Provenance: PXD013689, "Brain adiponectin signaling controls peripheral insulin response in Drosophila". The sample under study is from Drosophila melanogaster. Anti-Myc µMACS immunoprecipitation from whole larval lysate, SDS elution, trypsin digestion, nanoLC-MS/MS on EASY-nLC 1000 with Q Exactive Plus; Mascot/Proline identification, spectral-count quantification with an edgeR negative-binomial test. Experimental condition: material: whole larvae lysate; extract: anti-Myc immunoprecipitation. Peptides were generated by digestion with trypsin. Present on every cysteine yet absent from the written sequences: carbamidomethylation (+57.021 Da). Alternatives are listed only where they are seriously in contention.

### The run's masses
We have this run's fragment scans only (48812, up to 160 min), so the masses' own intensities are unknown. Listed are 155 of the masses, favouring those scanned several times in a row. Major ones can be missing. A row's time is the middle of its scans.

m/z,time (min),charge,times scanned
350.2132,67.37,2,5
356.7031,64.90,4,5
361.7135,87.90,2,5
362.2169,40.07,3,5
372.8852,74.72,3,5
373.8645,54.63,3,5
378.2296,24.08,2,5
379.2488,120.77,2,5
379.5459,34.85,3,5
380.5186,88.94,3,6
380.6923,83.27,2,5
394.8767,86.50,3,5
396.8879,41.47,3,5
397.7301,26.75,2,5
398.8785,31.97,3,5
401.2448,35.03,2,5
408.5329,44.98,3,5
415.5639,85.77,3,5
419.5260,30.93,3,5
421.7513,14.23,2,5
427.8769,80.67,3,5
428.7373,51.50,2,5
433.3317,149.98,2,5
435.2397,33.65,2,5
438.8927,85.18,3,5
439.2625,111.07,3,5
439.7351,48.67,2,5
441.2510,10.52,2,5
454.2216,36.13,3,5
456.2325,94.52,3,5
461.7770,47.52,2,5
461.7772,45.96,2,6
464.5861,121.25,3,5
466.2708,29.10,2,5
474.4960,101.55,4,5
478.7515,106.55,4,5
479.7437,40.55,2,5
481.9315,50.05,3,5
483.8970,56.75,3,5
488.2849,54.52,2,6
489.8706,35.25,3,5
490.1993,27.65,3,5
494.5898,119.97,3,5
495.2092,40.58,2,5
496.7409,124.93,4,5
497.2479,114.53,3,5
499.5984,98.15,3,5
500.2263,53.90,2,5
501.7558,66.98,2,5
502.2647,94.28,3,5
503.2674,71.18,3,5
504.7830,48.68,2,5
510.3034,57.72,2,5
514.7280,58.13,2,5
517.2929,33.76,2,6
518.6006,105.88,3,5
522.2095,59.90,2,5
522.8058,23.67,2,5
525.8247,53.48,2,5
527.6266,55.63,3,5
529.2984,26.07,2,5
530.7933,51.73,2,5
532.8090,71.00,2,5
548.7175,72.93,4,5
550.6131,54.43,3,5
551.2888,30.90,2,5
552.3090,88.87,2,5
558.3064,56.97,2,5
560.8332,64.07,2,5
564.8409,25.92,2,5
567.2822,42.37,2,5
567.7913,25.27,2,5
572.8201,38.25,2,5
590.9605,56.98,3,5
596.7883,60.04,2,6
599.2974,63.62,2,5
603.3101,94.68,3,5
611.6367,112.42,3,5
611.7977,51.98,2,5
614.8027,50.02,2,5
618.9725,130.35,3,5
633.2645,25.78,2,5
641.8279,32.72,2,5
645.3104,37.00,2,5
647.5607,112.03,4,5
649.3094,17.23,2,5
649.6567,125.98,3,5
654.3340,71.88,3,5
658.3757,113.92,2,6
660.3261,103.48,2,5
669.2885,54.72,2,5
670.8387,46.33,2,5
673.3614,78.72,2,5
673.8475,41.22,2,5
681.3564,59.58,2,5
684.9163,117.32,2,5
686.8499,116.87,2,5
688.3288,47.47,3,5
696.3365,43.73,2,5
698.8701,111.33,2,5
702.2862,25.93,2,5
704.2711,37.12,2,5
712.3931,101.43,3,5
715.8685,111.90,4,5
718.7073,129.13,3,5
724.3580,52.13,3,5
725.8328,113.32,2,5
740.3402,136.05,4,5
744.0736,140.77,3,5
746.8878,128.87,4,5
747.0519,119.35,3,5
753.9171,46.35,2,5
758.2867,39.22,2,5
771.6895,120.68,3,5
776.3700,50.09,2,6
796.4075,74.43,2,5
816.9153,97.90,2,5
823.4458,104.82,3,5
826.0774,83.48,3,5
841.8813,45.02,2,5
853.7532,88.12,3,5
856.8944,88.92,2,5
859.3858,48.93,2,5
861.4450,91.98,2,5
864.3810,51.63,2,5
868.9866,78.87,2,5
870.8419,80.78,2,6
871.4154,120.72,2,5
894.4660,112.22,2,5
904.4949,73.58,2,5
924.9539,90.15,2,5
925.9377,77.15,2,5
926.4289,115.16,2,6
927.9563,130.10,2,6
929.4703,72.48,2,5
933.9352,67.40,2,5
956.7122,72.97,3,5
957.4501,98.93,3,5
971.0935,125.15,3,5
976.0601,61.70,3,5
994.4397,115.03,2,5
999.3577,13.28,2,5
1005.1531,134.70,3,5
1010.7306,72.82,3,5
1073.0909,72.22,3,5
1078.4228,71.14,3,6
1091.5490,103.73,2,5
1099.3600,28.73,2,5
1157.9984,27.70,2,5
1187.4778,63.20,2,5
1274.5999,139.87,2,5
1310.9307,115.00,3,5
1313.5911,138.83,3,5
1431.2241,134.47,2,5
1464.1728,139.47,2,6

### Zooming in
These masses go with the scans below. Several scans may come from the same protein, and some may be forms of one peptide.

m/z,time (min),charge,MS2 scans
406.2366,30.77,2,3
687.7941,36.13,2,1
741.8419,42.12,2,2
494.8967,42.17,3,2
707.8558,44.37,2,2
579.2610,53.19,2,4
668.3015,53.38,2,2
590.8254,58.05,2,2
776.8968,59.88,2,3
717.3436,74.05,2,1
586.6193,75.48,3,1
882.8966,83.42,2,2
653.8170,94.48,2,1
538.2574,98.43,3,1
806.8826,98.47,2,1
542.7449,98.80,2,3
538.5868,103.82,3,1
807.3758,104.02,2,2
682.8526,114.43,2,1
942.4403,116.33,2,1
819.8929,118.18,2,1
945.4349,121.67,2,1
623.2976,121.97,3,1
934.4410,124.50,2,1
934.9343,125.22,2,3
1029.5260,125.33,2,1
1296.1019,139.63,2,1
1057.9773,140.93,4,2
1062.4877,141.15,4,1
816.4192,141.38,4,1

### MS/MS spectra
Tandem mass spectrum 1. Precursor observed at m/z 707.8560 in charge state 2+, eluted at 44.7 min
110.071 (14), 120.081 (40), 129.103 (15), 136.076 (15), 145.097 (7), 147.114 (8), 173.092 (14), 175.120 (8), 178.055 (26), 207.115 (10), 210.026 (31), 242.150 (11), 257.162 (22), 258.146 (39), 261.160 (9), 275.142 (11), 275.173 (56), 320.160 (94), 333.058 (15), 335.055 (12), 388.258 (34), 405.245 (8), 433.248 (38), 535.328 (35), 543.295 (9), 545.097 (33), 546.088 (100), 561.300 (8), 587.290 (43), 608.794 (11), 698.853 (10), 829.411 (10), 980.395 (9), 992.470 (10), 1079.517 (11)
Top candidate: unidentified

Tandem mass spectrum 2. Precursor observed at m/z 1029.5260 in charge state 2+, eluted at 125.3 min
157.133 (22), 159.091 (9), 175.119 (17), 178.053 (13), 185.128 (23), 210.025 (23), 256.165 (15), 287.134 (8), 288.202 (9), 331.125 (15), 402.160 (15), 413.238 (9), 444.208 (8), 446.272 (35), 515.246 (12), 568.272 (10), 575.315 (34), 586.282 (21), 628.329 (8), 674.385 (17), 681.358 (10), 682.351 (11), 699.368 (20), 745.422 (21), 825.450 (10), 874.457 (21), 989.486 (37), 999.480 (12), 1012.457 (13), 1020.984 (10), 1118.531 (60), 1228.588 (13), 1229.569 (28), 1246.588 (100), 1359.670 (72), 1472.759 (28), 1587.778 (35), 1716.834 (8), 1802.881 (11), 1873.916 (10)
Top candidate: AIASQDLLQEDEAVEGTLR
How sure: secure
Peak identities:
a2: 157.133
y1: 175.119
b2: 185.128
b3: 256.165
ASQ internal: 287.134
y2: 288.202
SQD internal: 331.125
ASQD internal: 402.160
SQDL internal: 444.208
y4: 446.272
b6-H2O: 568.272
y5: 575.315
b6: 586.282
y6: 674.385
b7-H2O: 681.358
b7: 699.368
y7: 745.422
y8: 874.457
y9: 989.486
y10: 1118.531
y11-H2O: 1228.588
y11-NH3: 1229.569
y11: 1246.588
y12: 1359.670
y13: 1472.759
y14: 1587.778
y16: 1802.881
y17: 1873.916

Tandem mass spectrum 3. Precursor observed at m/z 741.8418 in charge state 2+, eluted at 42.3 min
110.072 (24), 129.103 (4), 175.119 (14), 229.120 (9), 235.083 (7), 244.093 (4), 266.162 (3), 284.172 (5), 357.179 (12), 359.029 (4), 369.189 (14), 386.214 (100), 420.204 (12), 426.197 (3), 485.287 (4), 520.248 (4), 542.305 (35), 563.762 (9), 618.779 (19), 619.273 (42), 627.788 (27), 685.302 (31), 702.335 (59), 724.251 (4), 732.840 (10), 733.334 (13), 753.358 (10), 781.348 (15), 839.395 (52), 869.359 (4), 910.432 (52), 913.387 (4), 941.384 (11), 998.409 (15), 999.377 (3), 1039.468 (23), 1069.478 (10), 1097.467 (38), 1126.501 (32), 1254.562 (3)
Top candidate: LDQSEAHCGVPNR
How sure: secure
Peak identities:
imm H: 110.072
y1: 175.119
b2: 229.120
DQ internal: 244.093
b3: 357.179
y3-NH3: 369.189
y3: 386.214
y7++: 420.204
b4-H2O: 426.197
y4: 485.287
y9++: 520.248
y5: 542.305
y10++: 563.762
y11-H2O++: 618.779
y11-NH3++: 619.273
y11++: 627.788
y12++: 685.302
y6: 702.335
precursor-H2O++: 732.840
precursor-NH3++: 733.334
a7: 753.358
b7: 781.348
y7: 839.395
y8: 910.432
a8: 913.387
b8: 941.384
b9: 998.409
y9: 1039.468
a10: 1069.478
b10: 1097.467
y10: 1126.501
y11: 1254.562

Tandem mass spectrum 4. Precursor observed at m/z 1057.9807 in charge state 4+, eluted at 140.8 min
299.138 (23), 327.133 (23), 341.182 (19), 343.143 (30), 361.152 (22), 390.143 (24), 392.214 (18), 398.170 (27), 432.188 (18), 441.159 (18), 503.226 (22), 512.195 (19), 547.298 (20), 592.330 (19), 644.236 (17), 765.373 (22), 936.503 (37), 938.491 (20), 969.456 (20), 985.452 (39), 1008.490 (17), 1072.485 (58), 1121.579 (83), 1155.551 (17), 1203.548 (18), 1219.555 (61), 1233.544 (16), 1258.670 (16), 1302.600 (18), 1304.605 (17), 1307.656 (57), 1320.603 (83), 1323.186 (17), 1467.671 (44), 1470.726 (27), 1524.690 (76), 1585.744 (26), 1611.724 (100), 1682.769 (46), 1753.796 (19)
Top candidate: EVDDAYDQMVIDDKNQIDTAALIEMLTGKGEEEEEEAA with an M+1 precursor
How sure: uncertain
Peak identities:
b4-H2O: 441.159
b5-H2O: 512.195

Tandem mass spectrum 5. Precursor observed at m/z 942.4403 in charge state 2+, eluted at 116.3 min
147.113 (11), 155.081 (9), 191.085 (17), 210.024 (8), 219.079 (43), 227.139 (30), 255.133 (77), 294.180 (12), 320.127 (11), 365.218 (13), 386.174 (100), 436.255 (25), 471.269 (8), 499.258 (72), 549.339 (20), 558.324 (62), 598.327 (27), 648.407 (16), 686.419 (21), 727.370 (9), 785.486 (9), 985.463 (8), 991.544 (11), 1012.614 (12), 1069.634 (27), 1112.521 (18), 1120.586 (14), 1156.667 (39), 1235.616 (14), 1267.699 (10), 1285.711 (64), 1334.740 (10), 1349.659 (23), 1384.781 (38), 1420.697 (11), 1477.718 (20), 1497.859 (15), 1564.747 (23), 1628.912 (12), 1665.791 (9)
Top candidate: M[+15.9949]ATSGANDEDEVVIAAFK
How sure: secure
Peak identities:
y1: 147.113
b2-CH4SO: 155.081
a2: 191.085
b2: 219.079
y2: 294.180
b3: 320.127
y3: 365.218
y4: 436.255
y5: 549.339
y6: 648.407
y9: 991.544
y10: 1120.586
y11: 1235.616
y12: 1349.659
y13: 1420.697
y14: 1477.718
y15: 1564.747
y16: 1665.791

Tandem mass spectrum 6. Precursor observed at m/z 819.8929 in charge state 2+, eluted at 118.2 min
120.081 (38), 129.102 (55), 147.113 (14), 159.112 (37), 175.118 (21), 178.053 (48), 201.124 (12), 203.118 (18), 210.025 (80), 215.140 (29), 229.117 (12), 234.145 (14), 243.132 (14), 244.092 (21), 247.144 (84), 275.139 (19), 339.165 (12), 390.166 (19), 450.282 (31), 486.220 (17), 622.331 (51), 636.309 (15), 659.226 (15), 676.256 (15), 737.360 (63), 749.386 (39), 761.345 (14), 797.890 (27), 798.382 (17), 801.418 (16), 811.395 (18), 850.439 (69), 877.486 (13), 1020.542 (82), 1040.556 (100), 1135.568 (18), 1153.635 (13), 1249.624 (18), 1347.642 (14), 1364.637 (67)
Top candidate: [+26.0157]-TFDNDGLIDGDKFR
How sure: favoured
Peak identities:
imm F: 120.081
y1: 175.118
ID-CO internal: 201.124
ID internal: 229.117
a2: 247.144
b2: 275.139
b3: 390.166
y3: 450.282
y5: 622.331
b6-NH3: 659.226
b6: 676.256
y6: 737.360
y7: 850.439
y9: 1020.542
y10: 1135.568
y11: 1249.624
y12: 1364.637

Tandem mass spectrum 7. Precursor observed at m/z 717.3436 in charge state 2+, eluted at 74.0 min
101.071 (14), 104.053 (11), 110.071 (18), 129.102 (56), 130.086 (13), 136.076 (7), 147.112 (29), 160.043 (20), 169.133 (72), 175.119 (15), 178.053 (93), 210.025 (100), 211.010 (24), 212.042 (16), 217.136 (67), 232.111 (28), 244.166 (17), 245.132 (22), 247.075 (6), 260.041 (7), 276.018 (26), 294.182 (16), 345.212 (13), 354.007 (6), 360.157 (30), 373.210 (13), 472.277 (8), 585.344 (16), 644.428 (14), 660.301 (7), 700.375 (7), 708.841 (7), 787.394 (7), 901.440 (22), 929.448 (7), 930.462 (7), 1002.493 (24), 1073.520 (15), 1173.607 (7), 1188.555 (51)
Top candidate: LMDATNSDYKFK with an M+1 precursor
How sure: secure
Peak identities:
imm M: 104.053
y1-H2O: 129.102
y1-NH3: 130.086
imm Y: 136.076
y1: 147.112
a2: 217.136
b2: 245.132
y2: 294.182
b3: 360.157
y4: 585.344
y11++: 660.301
y5: 700.375
y6: 787.394
y7: 901.440
y8: 1002.493
y9: 1073.520
y10: 1188.555

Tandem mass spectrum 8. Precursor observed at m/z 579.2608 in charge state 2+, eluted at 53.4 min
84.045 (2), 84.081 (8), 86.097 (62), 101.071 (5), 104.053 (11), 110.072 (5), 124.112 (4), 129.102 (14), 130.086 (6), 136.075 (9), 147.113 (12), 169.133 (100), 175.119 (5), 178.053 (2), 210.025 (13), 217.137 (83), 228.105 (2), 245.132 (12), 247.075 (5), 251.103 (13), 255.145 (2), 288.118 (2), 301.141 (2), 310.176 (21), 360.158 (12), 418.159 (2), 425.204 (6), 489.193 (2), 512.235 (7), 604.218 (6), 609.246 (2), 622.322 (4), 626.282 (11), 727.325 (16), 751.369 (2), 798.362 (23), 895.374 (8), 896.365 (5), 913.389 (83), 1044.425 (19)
Top candidate: LMDATNSDYK
How sure: secure
Peak identities:
imm K-NH3: 84.081
imm L/I: 86.097
imm M: 104.053
y1-H2O: 129.102
y1-NH3: 130.086
imm Y: 136.075
y1: 147.113
a2: 217.137
b2: 245.132
MD internal: 247.075
DAT internal: 288.118
y2: 310.176
b3: 360.158
TNSD internal: 418.159
y3: 425.204
y4: 512.235
y5-NH3: 609.246
y5: 626.282
y6: 727.325
y7: 798.362
y8-H2O: 895.374
y8-NH3: 896.365
y8: 913.389
y9: 1044.425

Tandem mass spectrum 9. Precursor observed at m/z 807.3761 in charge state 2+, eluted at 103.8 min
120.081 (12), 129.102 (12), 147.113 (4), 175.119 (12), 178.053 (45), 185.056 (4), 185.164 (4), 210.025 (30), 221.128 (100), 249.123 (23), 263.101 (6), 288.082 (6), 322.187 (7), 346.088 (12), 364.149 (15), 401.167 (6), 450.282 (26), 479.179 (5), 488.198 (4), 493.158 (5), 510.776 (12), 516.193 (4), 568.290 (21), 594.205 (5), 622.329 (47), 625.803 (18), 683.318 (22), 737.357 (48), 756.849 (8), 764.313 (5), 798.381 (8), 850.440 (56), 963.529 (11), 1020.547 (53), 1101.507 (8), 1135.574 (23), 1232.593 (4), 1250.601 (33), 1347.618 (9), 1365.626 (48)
Top candidate: TFDN[+0.9840]DGLIDGDKFR
How sure: secure
Peak identities:
imm F: 120.081
y1: 175.119
a2: 221.128
b2: 249.123
FD internal: 263.101
N[+0.9840]DG internal: 288.082
y2: 322.187
DN[+0.9840]D internal: 346.088
b3: 364.149
N[+0.9840]DGL internal: 401.167
y3: 450.282
b4: 479.179
FDN[+0.9840]D internal: 493.158
y9++: 510.776
y10++: 568.290
b5: 594.205
y5: 622.329
y11++: 625.803
y12++: 683.318
y6: 737.357
y13++: 756.849
b7: 764.313
y7: 850.440
y8: 963.529
y9: 1020.547
y10: 1135.574
y11-H2O: 1232.593
y11: 1250.601
y12-H2O: 1347.618
y12: 1365.626

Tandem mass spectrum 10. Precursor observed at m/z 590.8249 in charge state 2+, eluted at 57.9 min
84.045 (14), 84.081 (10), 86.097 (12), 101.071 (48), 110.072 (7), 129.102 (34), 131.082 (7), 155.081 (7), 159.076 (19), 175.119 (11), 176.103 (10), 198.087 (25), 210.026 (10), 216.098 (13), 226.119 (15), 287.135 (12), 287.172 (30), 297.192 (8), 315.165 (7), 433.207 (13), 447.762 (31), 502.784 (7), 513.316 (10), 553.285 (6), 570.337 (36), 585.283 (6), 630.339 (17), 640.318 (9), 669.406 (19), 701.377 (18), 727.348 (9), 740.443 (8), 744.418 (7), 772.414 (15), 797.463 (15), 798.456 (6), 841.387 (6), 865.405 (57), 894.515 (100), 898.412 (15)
Top candidate: TGQHAVGLLER
How sure: favoured
Peak identities:
imm E-H2O: 84.045
imm L/I: 86.097
imm Q: 101.071
imm H: 110.072
a2: 131.082
b2: 159.076
y1: 175.119
b3: 287.135
y8++: 447.762
y9-H2O++: 502.784
y8: 894.515
Likely also present: RMALTGAATGNSSSHGPR (3+, m/z 590.96): y5 553.285, b6 630.339, y6 640.318, b7 701.377, y7 727.348, b8 772.414, y8 841.387, y9 898.412

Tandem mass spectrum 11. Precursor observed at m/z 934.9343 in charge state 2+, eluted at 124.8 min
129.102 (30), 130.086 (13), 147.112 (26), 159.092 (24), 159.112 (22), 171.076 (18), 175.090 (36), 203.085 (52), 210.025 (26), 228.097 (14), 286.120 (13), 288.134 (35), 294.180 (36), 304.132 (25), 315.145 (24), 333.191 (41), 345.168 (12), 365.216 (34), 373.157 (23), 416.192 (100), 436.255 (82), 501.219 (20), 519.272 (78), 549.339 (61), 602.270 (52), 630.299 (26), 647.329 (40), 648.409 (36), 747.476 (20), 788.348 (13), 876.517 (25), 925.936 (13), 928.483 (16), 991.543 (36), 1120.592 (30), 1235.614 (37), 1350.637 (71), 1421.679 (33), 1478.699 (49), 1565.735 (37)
Compared with scan 5, this peptide measures about 15.01 Da lighter. Recurring here: scan 5's y2, y3, y4, y5, y6, y9, y10 and y11.
Top candidate: MATSGAN[+0.9840]DEDEVVIAAFK
How sure: secure
Peak identities:
y1-H2O: 129.102
y1-NH3: 130.086
y1: 147.112
a2: 175.090
b2: 203.085
b3-H2O: 286.120
y2: 294.180
b3: 304.132
y3: 365.216
b4-H2O: 373.157
y4: 436.255
y5: 549.339
y6: 648.409
y7: 747.476
y8: 876.517
y9: 991.543
y10: 1120.592
y11: 1235.614
y12: 1350.637
y13: 1421.679
y14: 1478.699
y15: 1565.735

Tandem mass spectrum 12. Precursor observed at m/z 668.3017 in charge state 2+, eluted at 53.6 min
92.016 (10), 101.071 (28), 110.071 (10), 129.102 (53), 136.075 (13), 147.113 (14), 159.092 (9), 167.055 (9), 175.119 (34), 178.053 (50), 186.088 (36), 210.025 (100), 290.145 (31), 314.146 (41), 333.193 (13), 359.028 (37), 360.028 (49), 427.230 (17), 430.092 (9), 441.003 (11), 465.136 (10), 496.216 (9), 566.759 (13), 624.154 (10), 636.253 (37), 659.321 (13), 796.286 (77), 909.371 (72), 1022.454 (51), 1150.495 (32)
Top candidate: GQQLLCSGSDDR
How sure: secure
Peak identities:
imm Q: 101.071
y1: 175.119
b2: 186.088
y2: 290.145
b3: 314.146
b4: 427.230
y10-H2O++: 566.759
y6: 636.253
y7: 796.286
y8: 909.371
y9: 1022.454

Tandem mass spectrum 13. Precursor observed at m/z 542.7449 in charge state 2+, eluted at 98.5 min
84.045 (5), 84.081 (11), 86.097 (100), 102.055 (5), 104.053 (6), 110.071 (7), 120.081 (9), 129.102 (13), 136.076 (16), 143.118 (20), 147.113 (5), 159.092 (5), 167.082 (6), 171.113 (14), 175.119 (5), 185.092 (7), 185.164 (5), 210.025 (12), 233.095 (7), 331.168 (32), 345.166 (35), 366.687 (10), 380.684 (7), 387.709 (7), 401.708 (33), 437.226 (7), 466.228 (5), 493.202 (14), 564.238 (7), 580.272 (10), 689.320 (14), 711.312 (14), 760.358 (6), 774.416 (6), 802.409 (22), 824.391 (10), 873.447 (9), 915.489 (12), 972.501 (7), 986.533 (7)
Top candidate: EMLMNFGDK
How sure: secure
Peak identities:
imm E-H2O: 84.045
imm K-NH3: 84.081
imm L/I: 86.097
a1: 102.055
imm M: 104.053
imm F: 120.081
y1-H2O: 129.102
y1: 147.113
a2: 233.095
y4: 466.228
y5: 580.272
y6: 711.312
y7: 824.391

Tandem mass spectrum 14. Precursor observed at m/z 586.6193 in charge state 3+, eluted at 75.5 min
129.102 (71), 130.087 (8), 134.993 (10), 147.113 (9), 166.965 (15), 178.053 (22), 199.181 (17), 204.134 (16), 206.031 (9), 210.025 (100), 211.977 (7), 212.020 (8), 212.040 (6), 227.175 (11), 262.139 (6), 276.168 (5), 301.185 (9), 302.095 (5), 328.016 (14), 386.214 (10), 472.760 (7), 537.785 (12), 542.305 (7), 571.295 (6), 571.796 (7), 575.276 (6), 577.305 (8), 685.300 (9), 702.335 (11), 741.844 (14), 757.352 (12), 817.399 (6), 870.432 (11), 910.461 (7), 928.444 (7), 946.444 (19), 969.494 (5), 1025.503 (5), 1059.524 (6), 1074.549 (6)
Against scan 3, the neutral mass is about 275.17 Da heavier. Shared peaks include that scan's y3, y5, y6 and y12++.
Top candidate: FKLDQSEAHCGVPNR
How sure: probable
Peak identities:
b2: 276.168
y3: 386.214
y5: 542.305
y12++: 685.300
y6: 702.335
y13++: 741.844

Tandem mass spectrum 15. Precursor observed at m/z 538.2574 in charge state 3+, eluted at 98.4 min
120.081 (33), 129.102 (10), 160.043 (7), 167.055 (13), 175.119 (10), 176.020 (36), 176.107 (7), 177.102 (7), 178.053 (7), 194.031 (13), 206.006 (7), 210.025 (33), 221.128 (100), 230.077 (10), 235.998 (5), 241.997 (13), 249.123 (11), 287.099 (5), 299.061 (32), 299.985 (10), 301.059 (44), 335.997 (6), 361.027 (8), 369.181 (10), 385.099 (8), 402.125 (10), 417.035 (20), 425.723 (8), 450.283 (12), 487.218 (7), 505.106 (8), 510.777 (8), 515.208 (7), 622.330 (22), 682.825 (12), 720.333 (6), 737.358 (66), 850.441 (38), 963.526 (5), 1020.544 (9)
Relative to scan 9, the neutral mass is about 0.99 Da lighter. Shared peaks include scan 9's y1, y3, y5, y6, y7, y8, y9 and y9++. Shifted by that mass, divided by the ion's charge: that scan's y12++ to 682.825.
Top candidate: TFDNDGLIDGDKFR
How sure: secure
Peak identities:
imm F: 120.081
y1: 175.119
a2: 221.128
DN internal: 230.077
b2: 249.123
NDG internal: 287.099
y6++: 369.181
DNDG internal: 402.125
y7++: 425.723
y3: 450.283
y9++: 510.777
y5: 622.330
y12++: 682.825
y6-NH3: 720.333
y6: 737.358
y7: 850.441
y8: 963.526
y9: 1020.544

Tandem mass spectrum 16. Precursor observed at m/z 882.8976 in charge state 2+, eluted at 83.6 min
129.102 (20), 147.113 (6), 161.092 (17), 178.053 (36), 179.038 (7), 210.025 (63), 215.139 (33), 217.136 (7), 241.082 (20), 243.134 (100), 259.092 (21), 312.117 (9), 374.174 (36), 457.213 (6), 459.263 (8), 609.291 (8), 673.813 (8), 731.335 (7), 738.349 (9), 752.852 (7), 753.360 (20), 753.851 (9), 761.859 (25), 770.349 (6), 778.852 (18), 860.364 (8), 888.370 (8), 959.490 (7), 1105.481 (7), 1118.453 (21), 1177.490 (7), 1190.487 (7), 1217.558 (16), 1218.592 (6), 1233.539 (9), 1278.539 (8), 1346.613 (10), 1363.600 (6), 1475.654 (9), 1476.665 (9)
Top candidate: IEMLTGKGEEEEEEAA
How sure: secure
Peak identities:
y2: 161.092
a2: 215.139
EE-H2O internal: 241.082
b2: 243.134
EE internal: 259.092
b3: 374.174
b11++: 609.291
b12++: 673.813
b9: 959.490
y11: 1177.490
b11: 1217.558
y12: 1278.539
b12: 1346.613
b13: 1475.654
b13 13C: 1476.665

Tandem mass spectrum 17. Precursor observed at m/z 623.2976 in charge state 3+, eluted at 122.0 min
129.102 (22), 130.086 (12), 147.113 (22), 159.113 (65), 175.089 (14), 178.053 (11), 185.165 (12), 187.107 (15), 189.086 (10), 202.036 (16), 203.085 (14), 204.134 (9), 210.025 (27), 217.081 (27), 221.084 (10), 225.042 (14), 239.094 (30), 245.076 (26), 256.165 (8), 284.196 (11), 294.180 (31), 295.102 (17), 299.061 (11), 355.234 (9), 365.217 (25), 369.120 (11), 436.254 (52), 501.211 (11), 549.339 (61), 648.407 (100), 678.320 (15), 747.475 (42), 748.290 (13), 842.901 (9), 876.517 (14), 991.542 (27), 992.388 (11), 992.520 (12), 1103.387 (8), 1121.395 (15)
Relative to scan 11, this peptide measures about 0.98 Da lighter. Shared peaks include scan 11's y2, y3, y4, y5, y6, y7, y8 and y9.
Top candidate: MATSGANDEDEVVIAAFK
How sure: secure
Peak identities:
y1-H2O: 129.102
y1-NH3: 130.086
y1: 147.113
a2: 175.089
TS internal: 189.086
b2: 203.085
DE-CO internal: 217.081
DE internal: 245.076
IAA internal: 256.165
VIA internal: 284.196
y2: 294.180
VIAA internal: 355.234
y3: 365.217
y4: 436.254
b6-H2O: 501.211
y5: 549.339
y6: 648.407
y7: 747.475
b8: 748.290
y8: 876.517
y9: 991.542
b11-H2O: 1103.387
b11: 1121.395

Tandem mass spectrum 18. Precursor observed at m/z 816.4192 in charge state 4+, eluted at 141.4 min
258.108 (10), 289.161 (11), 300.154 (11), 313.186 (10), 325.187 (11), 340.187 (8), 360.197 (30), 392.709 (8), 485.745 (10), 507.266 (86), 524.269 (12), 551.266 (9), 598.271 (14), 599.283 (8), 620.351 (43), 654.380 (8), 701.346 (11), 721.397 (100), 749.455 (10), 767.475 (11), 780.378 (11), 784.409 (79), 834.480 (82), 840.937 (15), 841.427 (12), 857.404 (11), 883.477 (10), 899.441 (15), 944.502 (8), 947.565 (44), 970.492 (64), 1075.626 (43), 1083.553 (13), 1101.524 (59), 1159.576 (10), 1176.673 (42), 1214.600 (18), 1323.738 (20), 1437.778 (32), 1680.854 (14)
Top candidate: IANDKELDAMLGEASGPINFTQLLTLFANR
How sure: probable
Peak identities:
GEA internal: 258.108
y2: 289.161
LDA internal: 300.154
PIN internal: 325.187
y3: 360.197
b7++: 392.709
b9++: 485.745
y4: 507.266
b10++: 551.266
b11-NH3++: 599.283
y5: 620.351
y6: 721.397
b7: 784.409
y7: 834.480
b8: 899.441
y8: 947.565
b9: 970.492
y9: 1075.626
b10: 1101.524
y10: 1176.673
b11: 1214.600
y11: 1323.738
y12: 1437.778

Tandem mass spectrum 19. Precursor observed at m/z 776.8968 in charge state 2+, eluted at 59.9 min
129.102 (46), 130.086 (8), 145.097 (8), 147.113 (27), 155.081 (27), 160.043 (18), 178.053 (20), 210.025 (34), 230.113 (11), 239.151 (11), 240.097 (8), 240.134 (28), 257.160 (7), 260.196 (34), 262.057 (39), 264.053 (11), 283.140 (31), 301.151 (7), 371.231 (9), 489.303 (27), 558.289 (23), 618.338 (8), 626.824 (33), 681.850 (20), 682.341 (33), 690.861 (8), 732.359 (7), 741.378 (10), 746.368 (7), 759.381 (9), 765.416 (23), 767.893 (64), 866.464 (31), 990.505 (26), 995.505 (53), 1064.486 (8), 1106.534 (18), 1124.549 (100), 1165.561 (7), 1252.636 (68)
Top candidate: ATQKEETFETQIK
How sure: secure
Peak identities:
y1-H2O: 129.102
y1-NH3: 130.086
a2: 145.097
y1: 147.113
b2-H2O: 155.081
TQ internal: 230.113
QK internal: 257.160
y2: 260.196
b3-H2O: 283.140
b3: 301.151
y3-NH3: 371.231
y4: 489.303
b5: 558.289
y5: 618.338
y10++: 626.824
y11-H2O++: 681.850
y11-NH3++: 682.341
y11++: 690.861
y12++: 741.378
y6: 765.416
precursor-H2O++: 767.893
y7: 866.464
y8: 995.505
b9: 1064.486
y9-H2O: 1106.534
y9: 1124.549
y10: 1252.636

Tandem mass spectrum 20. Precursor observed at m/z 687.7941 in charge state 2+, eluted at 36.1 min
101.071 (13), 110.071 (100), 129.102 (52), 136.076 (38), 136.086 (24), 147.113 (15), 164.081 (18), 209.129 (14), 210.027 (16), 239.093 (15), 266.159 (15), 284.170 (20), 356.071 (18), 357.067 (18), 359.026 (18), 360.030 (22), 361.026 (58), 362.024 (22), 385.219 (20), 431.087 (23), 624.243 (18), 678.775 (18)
Top candidate: not identified

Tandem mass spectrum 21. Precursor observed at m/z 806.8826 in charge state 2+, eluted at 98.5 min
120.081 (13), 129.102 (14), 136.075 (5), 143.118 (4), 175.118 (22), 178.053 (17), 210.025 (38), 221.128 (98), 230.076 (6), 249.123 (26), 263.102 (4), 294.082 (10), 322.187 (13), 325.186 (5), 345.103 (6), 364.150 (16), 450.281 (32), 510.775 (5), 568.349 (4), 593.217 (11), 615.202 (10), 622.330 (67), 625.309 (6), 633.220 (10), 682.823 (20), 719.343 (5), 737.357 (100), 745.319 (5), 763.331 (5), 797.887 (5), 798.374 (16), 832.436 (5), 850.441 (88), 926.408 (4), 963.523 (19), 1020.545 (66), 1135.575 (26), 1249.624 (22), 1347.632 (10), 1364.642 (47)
Same neutral mass as scan 15, in a different charge state and at about the same time. The peaks in common include that scan's y3, y5, y6, y7, y8, y9, y9++ and y12++.
Top candidate: TFDNDGLIDGDKFR
How sure: secure
Peak identities:
imm F: 120.081
y1: 175.118
a2: 221.128
DN internal: 230.076
b2: 249.123
FD internal: 263.102
y2: 322.187
DND internal: 345.103
b3: 364.150
y3: 450.281
y9++: 510.775
b5: 593.217
y5: 622.330
y11++: 625.309
b6-NH3: 633.220
y12++: 682.823
y6-H2O: 719.343
y6: 737.357
b7-H2O: 745.319
b7: 763.331
precursor-NH3++: 798.374
y7-H2O: 832.436
y7: 850.441
y8: 963.523
y9: 1020.545
y10: 1135.575
y11: 1249.624
y12: 1364.642

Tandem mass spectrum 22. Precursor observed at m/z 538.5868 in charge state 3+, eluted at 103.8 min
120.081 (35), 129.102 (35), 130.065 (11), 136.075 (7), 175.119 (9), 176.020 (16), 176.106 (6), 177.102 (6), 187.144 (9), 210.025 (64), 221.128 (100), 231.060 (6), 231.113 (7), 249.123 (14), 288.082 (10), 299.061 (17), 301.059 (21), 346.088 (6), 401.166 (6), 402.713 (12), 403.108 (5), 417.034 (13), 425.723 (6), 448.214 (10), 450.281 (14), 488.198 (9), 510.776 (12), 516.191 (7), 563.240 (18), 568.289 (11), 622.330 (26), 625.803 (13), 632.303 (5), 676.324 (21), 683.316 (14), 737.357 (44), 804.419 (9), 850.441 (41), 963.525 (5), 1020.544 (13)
Same neutral mass as scan 9, at another charge and at about the same time. The peaks in common include that scan's y6, y7, y8, y9, y9++, y10++, y11++ and y12++.
Top candidate: TFDN[+0.9840]DGLIDGDKFR
How sure: secure
Peak identities:
imm F: 120.081
y1: 175.119
a2: 221.128
DN[+0.9840] internal: 231.060
b2-H2O: 231.113
b2: 249.123
N[+0.9840]DG internal: 288.082
DN[+0.9840]D internal: 346.088
N[+0.9840]DGL internal: 401.166
DN[+0.9840]DG internal: 403.108
y7++: 425.723
y3: 450.281
y9++: 510.776
y10++: 568.289
y5: 622.330
y11++: 625.803
y12++: 683.316
y6: 737.357
y7: 850.441
y8: 963.525
y9: 1020.544

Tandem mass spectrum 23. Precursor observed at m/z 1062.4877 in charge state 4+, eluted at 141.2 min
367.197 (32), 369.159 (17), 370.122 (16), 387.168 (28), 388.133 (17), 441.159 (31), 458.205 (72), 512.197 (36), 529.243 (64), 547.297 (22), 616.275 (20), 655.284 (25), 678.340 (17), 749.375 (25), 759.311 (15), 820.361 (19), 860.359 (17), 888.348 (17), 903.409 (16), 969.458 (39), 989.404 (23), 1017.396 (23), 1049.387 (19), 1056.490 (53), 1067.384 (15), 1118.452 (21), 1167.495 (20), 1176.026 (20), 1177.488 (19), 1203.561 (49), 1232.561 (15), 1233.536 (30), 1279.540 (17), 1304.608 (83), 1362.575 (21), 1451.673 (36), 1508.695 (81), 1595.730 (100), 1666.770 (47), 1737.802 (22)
Top candidate: EVDDAYDQMVIDDKNQIDTAALIEM[+15.9949]LTGKGEEEEEEAA with an M+3 precursor
How sure: uncertain
Peak identities:
b4-H2O: 441.159
b5-H2O: 512.197
b9-H2O: 1049.387
b9: 1067.384
b21-NH3++: 1167.495
b21++: 1176.026
y11: 1177.488
b22++: 1232.561
b11: 1279.540

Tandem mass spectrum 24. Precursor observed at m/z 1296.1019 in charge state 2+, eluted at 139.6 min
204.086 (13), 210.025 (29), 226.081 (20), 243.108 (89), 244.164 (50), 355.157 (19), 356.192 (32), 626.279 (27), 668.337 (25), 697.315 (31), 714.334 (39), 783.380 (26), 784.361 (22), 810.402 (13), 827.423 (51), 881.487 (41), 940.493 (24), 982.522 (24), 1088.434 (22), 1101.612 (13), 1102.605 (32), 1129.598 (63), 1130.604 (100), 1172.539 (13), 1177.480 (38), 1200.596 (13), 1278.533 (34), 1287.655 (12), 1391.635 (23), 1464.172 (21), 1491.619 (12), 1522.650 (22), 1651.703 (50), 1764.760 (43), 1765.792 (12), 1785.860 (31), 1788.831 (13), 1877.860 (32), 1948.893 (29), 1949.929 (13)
Relative to scan 16, this peptide measures about 826.41 Da heavier. Shared peaks include that scan's y11 and y12. Moved by the same mass: that scan's b3 to 1200.596 (b11 here).
Top candidate: NQIDTAALIEMLTGKGEEEEEEAA
How sure: probable
Peak identities:
b2-NH3: 226.081
b2: 243.108
b3: 356.192
b6-NH3: 626.279
b7-NH3: 697.315
b7: 714.334
b8-NH3: 810.402
b8: 827.423
b9: 940.493
y11: 1177.480
b11: 1200.596
y12: 1278.533
y13: 1391.635
y14: 1522.650
y15: 1651.703
y16: 1764.760
y17: 1877.860
y18: 1948.893

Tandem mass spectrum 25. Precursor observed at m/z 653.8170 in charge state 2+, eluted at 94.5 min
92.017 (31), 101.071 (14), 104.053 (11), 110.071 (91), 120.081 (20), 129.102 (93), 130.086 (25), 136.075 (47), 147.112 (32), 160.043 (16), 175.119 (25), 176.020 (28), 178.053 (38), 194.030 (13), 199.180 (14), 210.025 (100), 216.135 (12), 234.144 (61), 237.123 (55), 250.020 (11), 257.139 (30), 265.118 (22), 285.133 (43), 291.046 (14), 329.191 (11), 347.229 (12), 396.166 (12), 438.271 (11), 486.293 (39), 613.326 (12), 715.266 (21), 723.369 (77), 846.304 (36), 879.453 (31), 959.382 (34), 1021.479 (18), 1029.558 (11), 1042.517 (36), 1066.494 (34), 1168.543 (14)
Top candidate: HFEADDMLISK with an M+1 precursor
How sure: probable
Peak identities:
imm M: 104.053
imm H: 110.071
imm F: 120.081
y1-H2O: 129.102
y1-NH3: 130.086
y1: 147.112
y2-H2O: 216.135
y2: 234.144
a2: 257.139
b2: 285.133
y3: 347.229
b3-H2O: 396.166
b6: 715.266
b7: 846.304
b8: 959.382
y9: 1021.479
y10: 1168.543

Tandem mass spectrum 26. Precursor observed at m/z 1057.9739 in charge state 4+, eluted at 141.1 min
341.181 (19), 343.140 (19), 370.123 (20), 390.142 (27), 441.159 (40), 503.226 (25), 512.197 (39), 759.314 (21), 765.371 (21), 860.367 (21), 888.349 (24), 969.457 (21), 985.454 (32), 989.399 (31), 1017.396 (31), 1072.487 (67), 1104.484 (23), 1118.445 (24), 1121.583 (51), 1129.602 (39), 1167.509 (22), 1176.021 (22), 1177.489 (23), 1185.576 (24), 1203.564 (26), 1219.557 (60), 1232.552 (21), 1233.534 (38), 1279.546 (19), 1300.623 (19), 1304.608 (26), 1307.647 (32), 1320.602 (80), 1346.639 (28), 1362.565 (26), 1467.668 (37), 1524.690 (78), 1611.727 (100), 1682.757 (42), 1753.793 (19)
Top candidate: EVDDAYDQMVIDDKNQIDTAALIEMLTGKGEEEEEEAA with an M+1 precursor
How sure: uncertain
Could also be: EVDDAYDQMVIDDKN[+0.9840]QIDTAALIEMLTGKGEEEEEEAA, outside chance
A deamidated peptide is hard to tell from a heavier isotope of the unmodified one.
Peak identities (best match):
b4-H2O: 441.159
b5-H2O: 512.197
b21-NH3++: 1167.509
b21++: 1176.021
y11: 1177.489
b22++: 1232.552
b11: 1279.546

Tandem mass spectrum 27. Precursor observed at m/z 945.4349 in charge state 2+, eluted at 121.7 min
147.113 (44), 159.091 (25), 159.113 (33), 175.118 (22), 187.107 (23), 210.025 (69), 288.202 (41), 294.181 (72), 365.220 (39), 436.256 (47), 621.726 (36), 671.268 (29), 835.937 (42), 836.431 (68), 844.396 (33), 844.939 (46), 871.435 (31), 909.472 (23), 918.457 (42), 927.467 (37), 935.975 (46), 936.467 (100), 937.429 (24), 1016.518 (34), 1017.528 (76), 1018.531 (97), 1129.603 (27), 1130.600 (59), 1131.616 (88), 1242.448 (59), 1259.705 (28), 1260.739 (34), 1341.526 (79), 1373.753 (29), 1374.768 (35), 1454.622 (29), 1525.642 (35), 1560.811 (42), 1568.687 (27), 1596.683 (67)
Top candidate: MATSGANDEDEVVIAAFK plus a sodium ion in place of a proton (+21.982 Da), site not determined
How sure: uncertain
Peak identities:
y1: 147.113
y2: 294.181
y3: 365.220
y4: 436.256
y16++: 844.396
b12: 1242.448
b13: 1341.526
b14: 1454.622
b15: 1525.642
a16: 1568.687
b16: 1596.683

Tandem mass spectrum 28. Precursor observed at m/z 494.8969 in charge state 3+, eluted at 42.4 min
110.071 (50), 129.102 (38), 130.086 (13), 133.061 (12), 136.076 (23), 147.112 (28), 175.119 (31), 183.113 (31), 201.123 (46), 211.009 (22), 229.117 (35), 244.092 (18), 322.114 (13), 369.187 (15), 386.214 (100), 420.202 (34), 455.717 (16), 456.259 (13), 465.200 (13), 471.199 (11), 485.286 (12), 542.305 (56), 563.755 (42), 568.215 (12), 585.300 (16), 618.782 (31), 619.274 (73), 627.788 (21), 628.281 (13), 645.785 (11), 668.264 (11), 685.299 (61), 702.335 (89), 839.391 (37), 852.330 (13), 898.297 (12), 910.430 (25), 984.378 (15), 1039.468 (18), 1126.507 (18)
The same neutral mass as scan 3, in a different charge state and at about the same time. The peaks in common include scan 3's y7, y7++, y8, y9, y10, y10++, y11++ and y12++.
Top candidate: LDQSEAHCGVPNR
How sure: secure
Peak identities:
imm H: 110.071
y1: 175.119
a2: 201.123
b2: 229.117
DQ internal: 244.092
y3-NH3: 369.187
y3: 386.214
y7++: 420.202
y8++: 455.717
b8++: 471.199
y4: 485.286
y5: 542.305
y10++: 563.755
y11-H2O++: 618.782
y11-NH3++: 619.274
y11++: 627.788
b12-H2O++: 645.785
y12++: 685.299
y6: 702.335
y7: 839.391
y8: 910.430
y9: 1039.468
y10: 1126.507

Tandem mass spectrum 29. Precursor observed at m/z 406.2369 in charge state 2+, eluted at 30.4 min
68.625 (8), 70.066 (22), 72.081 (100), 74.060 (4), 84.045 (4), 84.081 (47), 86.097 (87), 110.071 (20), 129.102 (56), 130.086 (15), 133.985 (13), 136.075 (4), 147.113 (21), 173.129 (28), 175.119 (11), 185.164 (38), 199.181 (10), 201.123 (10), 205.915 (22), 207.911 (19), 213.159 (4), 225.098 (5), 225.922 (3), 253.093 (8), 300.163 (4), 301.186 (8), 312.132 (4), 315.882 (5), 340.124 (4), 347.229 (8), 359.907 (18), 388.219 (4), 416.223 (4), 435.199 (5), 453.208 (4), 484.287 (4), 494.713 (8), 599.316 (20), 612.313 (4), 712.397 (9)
Top candidate: VLDHSLK
How sure: secure
Peak identities:
imm V: 72.081
imm K-NH3: 84.081
imm L/I: 86.097
imm H: 110.071
y1-H2O: 129.102
y1-NH3: 130.086
y1: 147.113
SL-CO internal: 173.129
a2: 185.164
SL internal: 201.123
b2: 213.159
HS internal: 225.098
DH internal: 253.093
y5++: 300.163
DHS internal: 340.124
y3: 347.229
LDHS internal: 453.208
y4: 484.287
y5: 599.316
y6: 712.397

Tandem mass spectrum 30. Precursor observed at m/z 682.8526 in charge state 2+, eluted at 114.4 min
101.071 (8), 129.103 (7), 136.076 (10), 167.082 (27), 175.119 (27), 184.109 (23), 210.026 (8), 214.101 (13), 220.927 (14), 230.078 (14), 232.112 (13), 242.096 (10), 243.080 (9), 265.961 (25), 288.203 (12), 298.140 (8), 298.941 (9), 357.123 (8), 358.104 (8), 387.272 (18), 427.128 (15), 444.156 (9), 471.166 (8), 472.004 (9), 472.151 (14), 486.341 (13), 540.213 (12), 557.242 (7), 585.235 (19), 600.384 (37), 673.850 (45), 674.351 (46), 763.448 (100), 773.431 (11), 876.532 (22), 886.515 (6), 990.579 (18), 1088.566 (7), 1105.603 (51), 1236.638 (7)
Top candidate: QMDNIYNVVIR
How sure: secure
Peak identities:
a1: 101.071
imm Y: 136.076
y1: 175.119
DN internal: 230.078
a2: 232.112
b2-H2O: 242.096
b2-NH3: 243.080
y2: 288.203
b3-H2O: 357.123
b3-NH3: 358.104
y3: 387.272
b4-H2O: 471.166
b4-NH3: 472.151
y4: 486.341
b5-NH3: 585.235
y5: 600.384
precursor-H2O++: 673.850
precursor-H2O++ 13C: 674.351
y6: 763.448
y7: 876.532
y8: 990.579
y9-NH3: 1088.566
y9: 1105.603
y10: 1236.638

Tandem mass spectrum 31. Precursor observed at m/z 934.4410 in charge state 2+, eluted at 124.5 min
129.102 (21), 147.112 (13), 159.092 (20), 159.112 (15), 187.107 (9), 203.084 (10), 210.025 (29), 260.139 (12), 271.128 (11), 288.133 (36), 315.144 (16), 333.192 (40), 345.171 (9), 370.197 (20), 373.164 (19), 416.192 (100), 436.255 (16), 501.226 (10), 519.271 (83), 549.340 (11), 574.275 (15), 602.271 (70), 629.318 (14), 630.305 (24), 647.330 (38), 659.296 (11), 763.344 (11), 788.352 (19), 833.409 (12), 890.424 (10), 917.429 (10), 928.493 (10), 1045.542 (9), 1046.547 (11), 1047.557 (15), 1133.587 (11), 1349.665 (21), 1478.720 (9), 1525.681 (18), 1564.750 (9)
The same neutral mass as scan 17, at another charge, but 3 min later. Recurring here: that scan's b2, y1, y4 and y5.
Top candidate: MATSGANDEDEVVIAAFK
How sure: probable
Peak identities:
y1-H2O: 129.102
y1: 147.112
b2: 203.084
y4: 436.255
y5: 549.340
y16++: 833.409
y12: 1349.665
y15: 1564.750

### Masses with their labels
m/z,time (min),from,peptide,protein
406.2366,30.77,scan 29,VLDHSLK,Tm1
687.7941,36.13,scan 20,unlabelled,-
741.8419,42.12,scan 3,LDQSEAHCGVPNR,Lsp2
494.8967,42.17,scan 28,LDQSEAHCGVPNR,Lsp2
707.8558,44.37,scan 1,unlabelled,-
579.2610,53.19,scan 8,LMDATNSDYK,Lsp2
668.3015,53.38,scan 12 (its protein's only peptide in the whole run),GQQLLCSGSDDR,U5 small nuclear ribonucleoprotein 40 kDa protein (Q9VPL0) (rests on one peptide)
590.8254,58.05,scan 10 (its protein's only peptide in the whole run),TGQHAVGLLER (uncertain),"hd, if the peptide is right (rests on one peptide)"
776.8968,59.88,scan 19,ATQKEETFETQIK,Tm1
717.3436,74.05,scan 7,LMDATNSDYKFK with an M+1 precursor,Lsp2
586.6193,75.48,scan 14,FKLDQSEAHCGVPNR,Lsp2
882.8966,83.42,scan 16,IEMLTGKGEEEEEEAA,Mlc2
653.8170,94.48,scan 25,HFEADDMLISK with an M+1 precursor,eIF5B
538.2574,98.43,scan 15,TFDNDGLIDGDKFR,Mlc2
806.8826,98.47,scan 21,TFDNDGLIDGDKFR,Mlc2
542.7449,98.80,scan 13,EMLMNFGDK,Mlc2
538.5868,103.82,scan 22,TFDN[+0.9840]DGLIDGDKFR,Mlc2
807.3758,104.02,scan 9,TFDN[+0.9840]DGLIDGDKFR,Mlc2
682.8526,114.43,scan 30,QMDNIYNVVIR,Lsp2
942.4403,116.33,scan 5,M[+15.9949]ATSGANDEDEVVIAAFK,Mlc2
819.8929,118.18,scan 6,[+26.0157]-TFDNDGLIDGDKFR (uncertain),"Mlc2, if the peptide is right"
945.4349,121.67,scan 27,"MATSGANDEDEVVIAAFK, carrying a sodium ion in place of a proton (+21.982 Da) at an undetermined site (only a guess)","Mlc2, if the peptide is right"
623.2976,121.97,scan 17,MATSGANDEDEVVIAAFK,Mlc2
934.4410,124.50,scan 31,MATSGANDEDEVVIAAFK,Mlc2
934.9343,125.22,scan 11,MATSGAN[+0.9840]DEDEVVIAAFK,Mlc2
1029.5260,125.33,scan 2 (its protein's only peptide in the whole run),AIASQDLLQEDEAVEGTLR,AP-1sigma-RA (rests on one peptide)
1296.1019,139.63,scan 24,NQIDTAALIEMLTGKGEEEEEEAA,Mlc2
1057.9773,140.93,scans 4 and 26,EVDDAYDQMVIDDKNQIDTAALIEMLTGKGEEEEEEAA with an M+1 precursor (uncertain),"Mlc2, if the peptide is right"
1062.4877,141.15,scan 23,EVDDAYDQMVIDDKNQIDTAALIEM[+15.9949]LTGKGEEEEEEAA with an M+3 precursor (uncertain),"Mlc2, if the peptide is right"
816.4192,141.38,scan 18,IANDKELDAMLGEASGPINFTQLLTLFANR,Mlc2

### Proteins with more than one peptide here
- Scans 3, 7, 8, 14, 28 and 30: 5 peptides of Larval serum protein 2 (Lsp2, Q24388). These scans cover residues 192-202 and 588-612 of its 701 residues.
- Scans 5, 9, 11, 13, 15, 16, 17, 18, 21, 22, 24 and 31: 6 peptides of Myosin regulatory light chain 2 (Mlc2, P18432). These scans cover residues 110-180 and 199-222 of its 222 residues. Scans 4, 6, 23, 26 and 27 may belong here too.
- Scans 19 and 29: 2 peptides of Tropomyosin 1 (Tm1, Q6LEH1). These scans cover residues 227-246 of its 270 residues.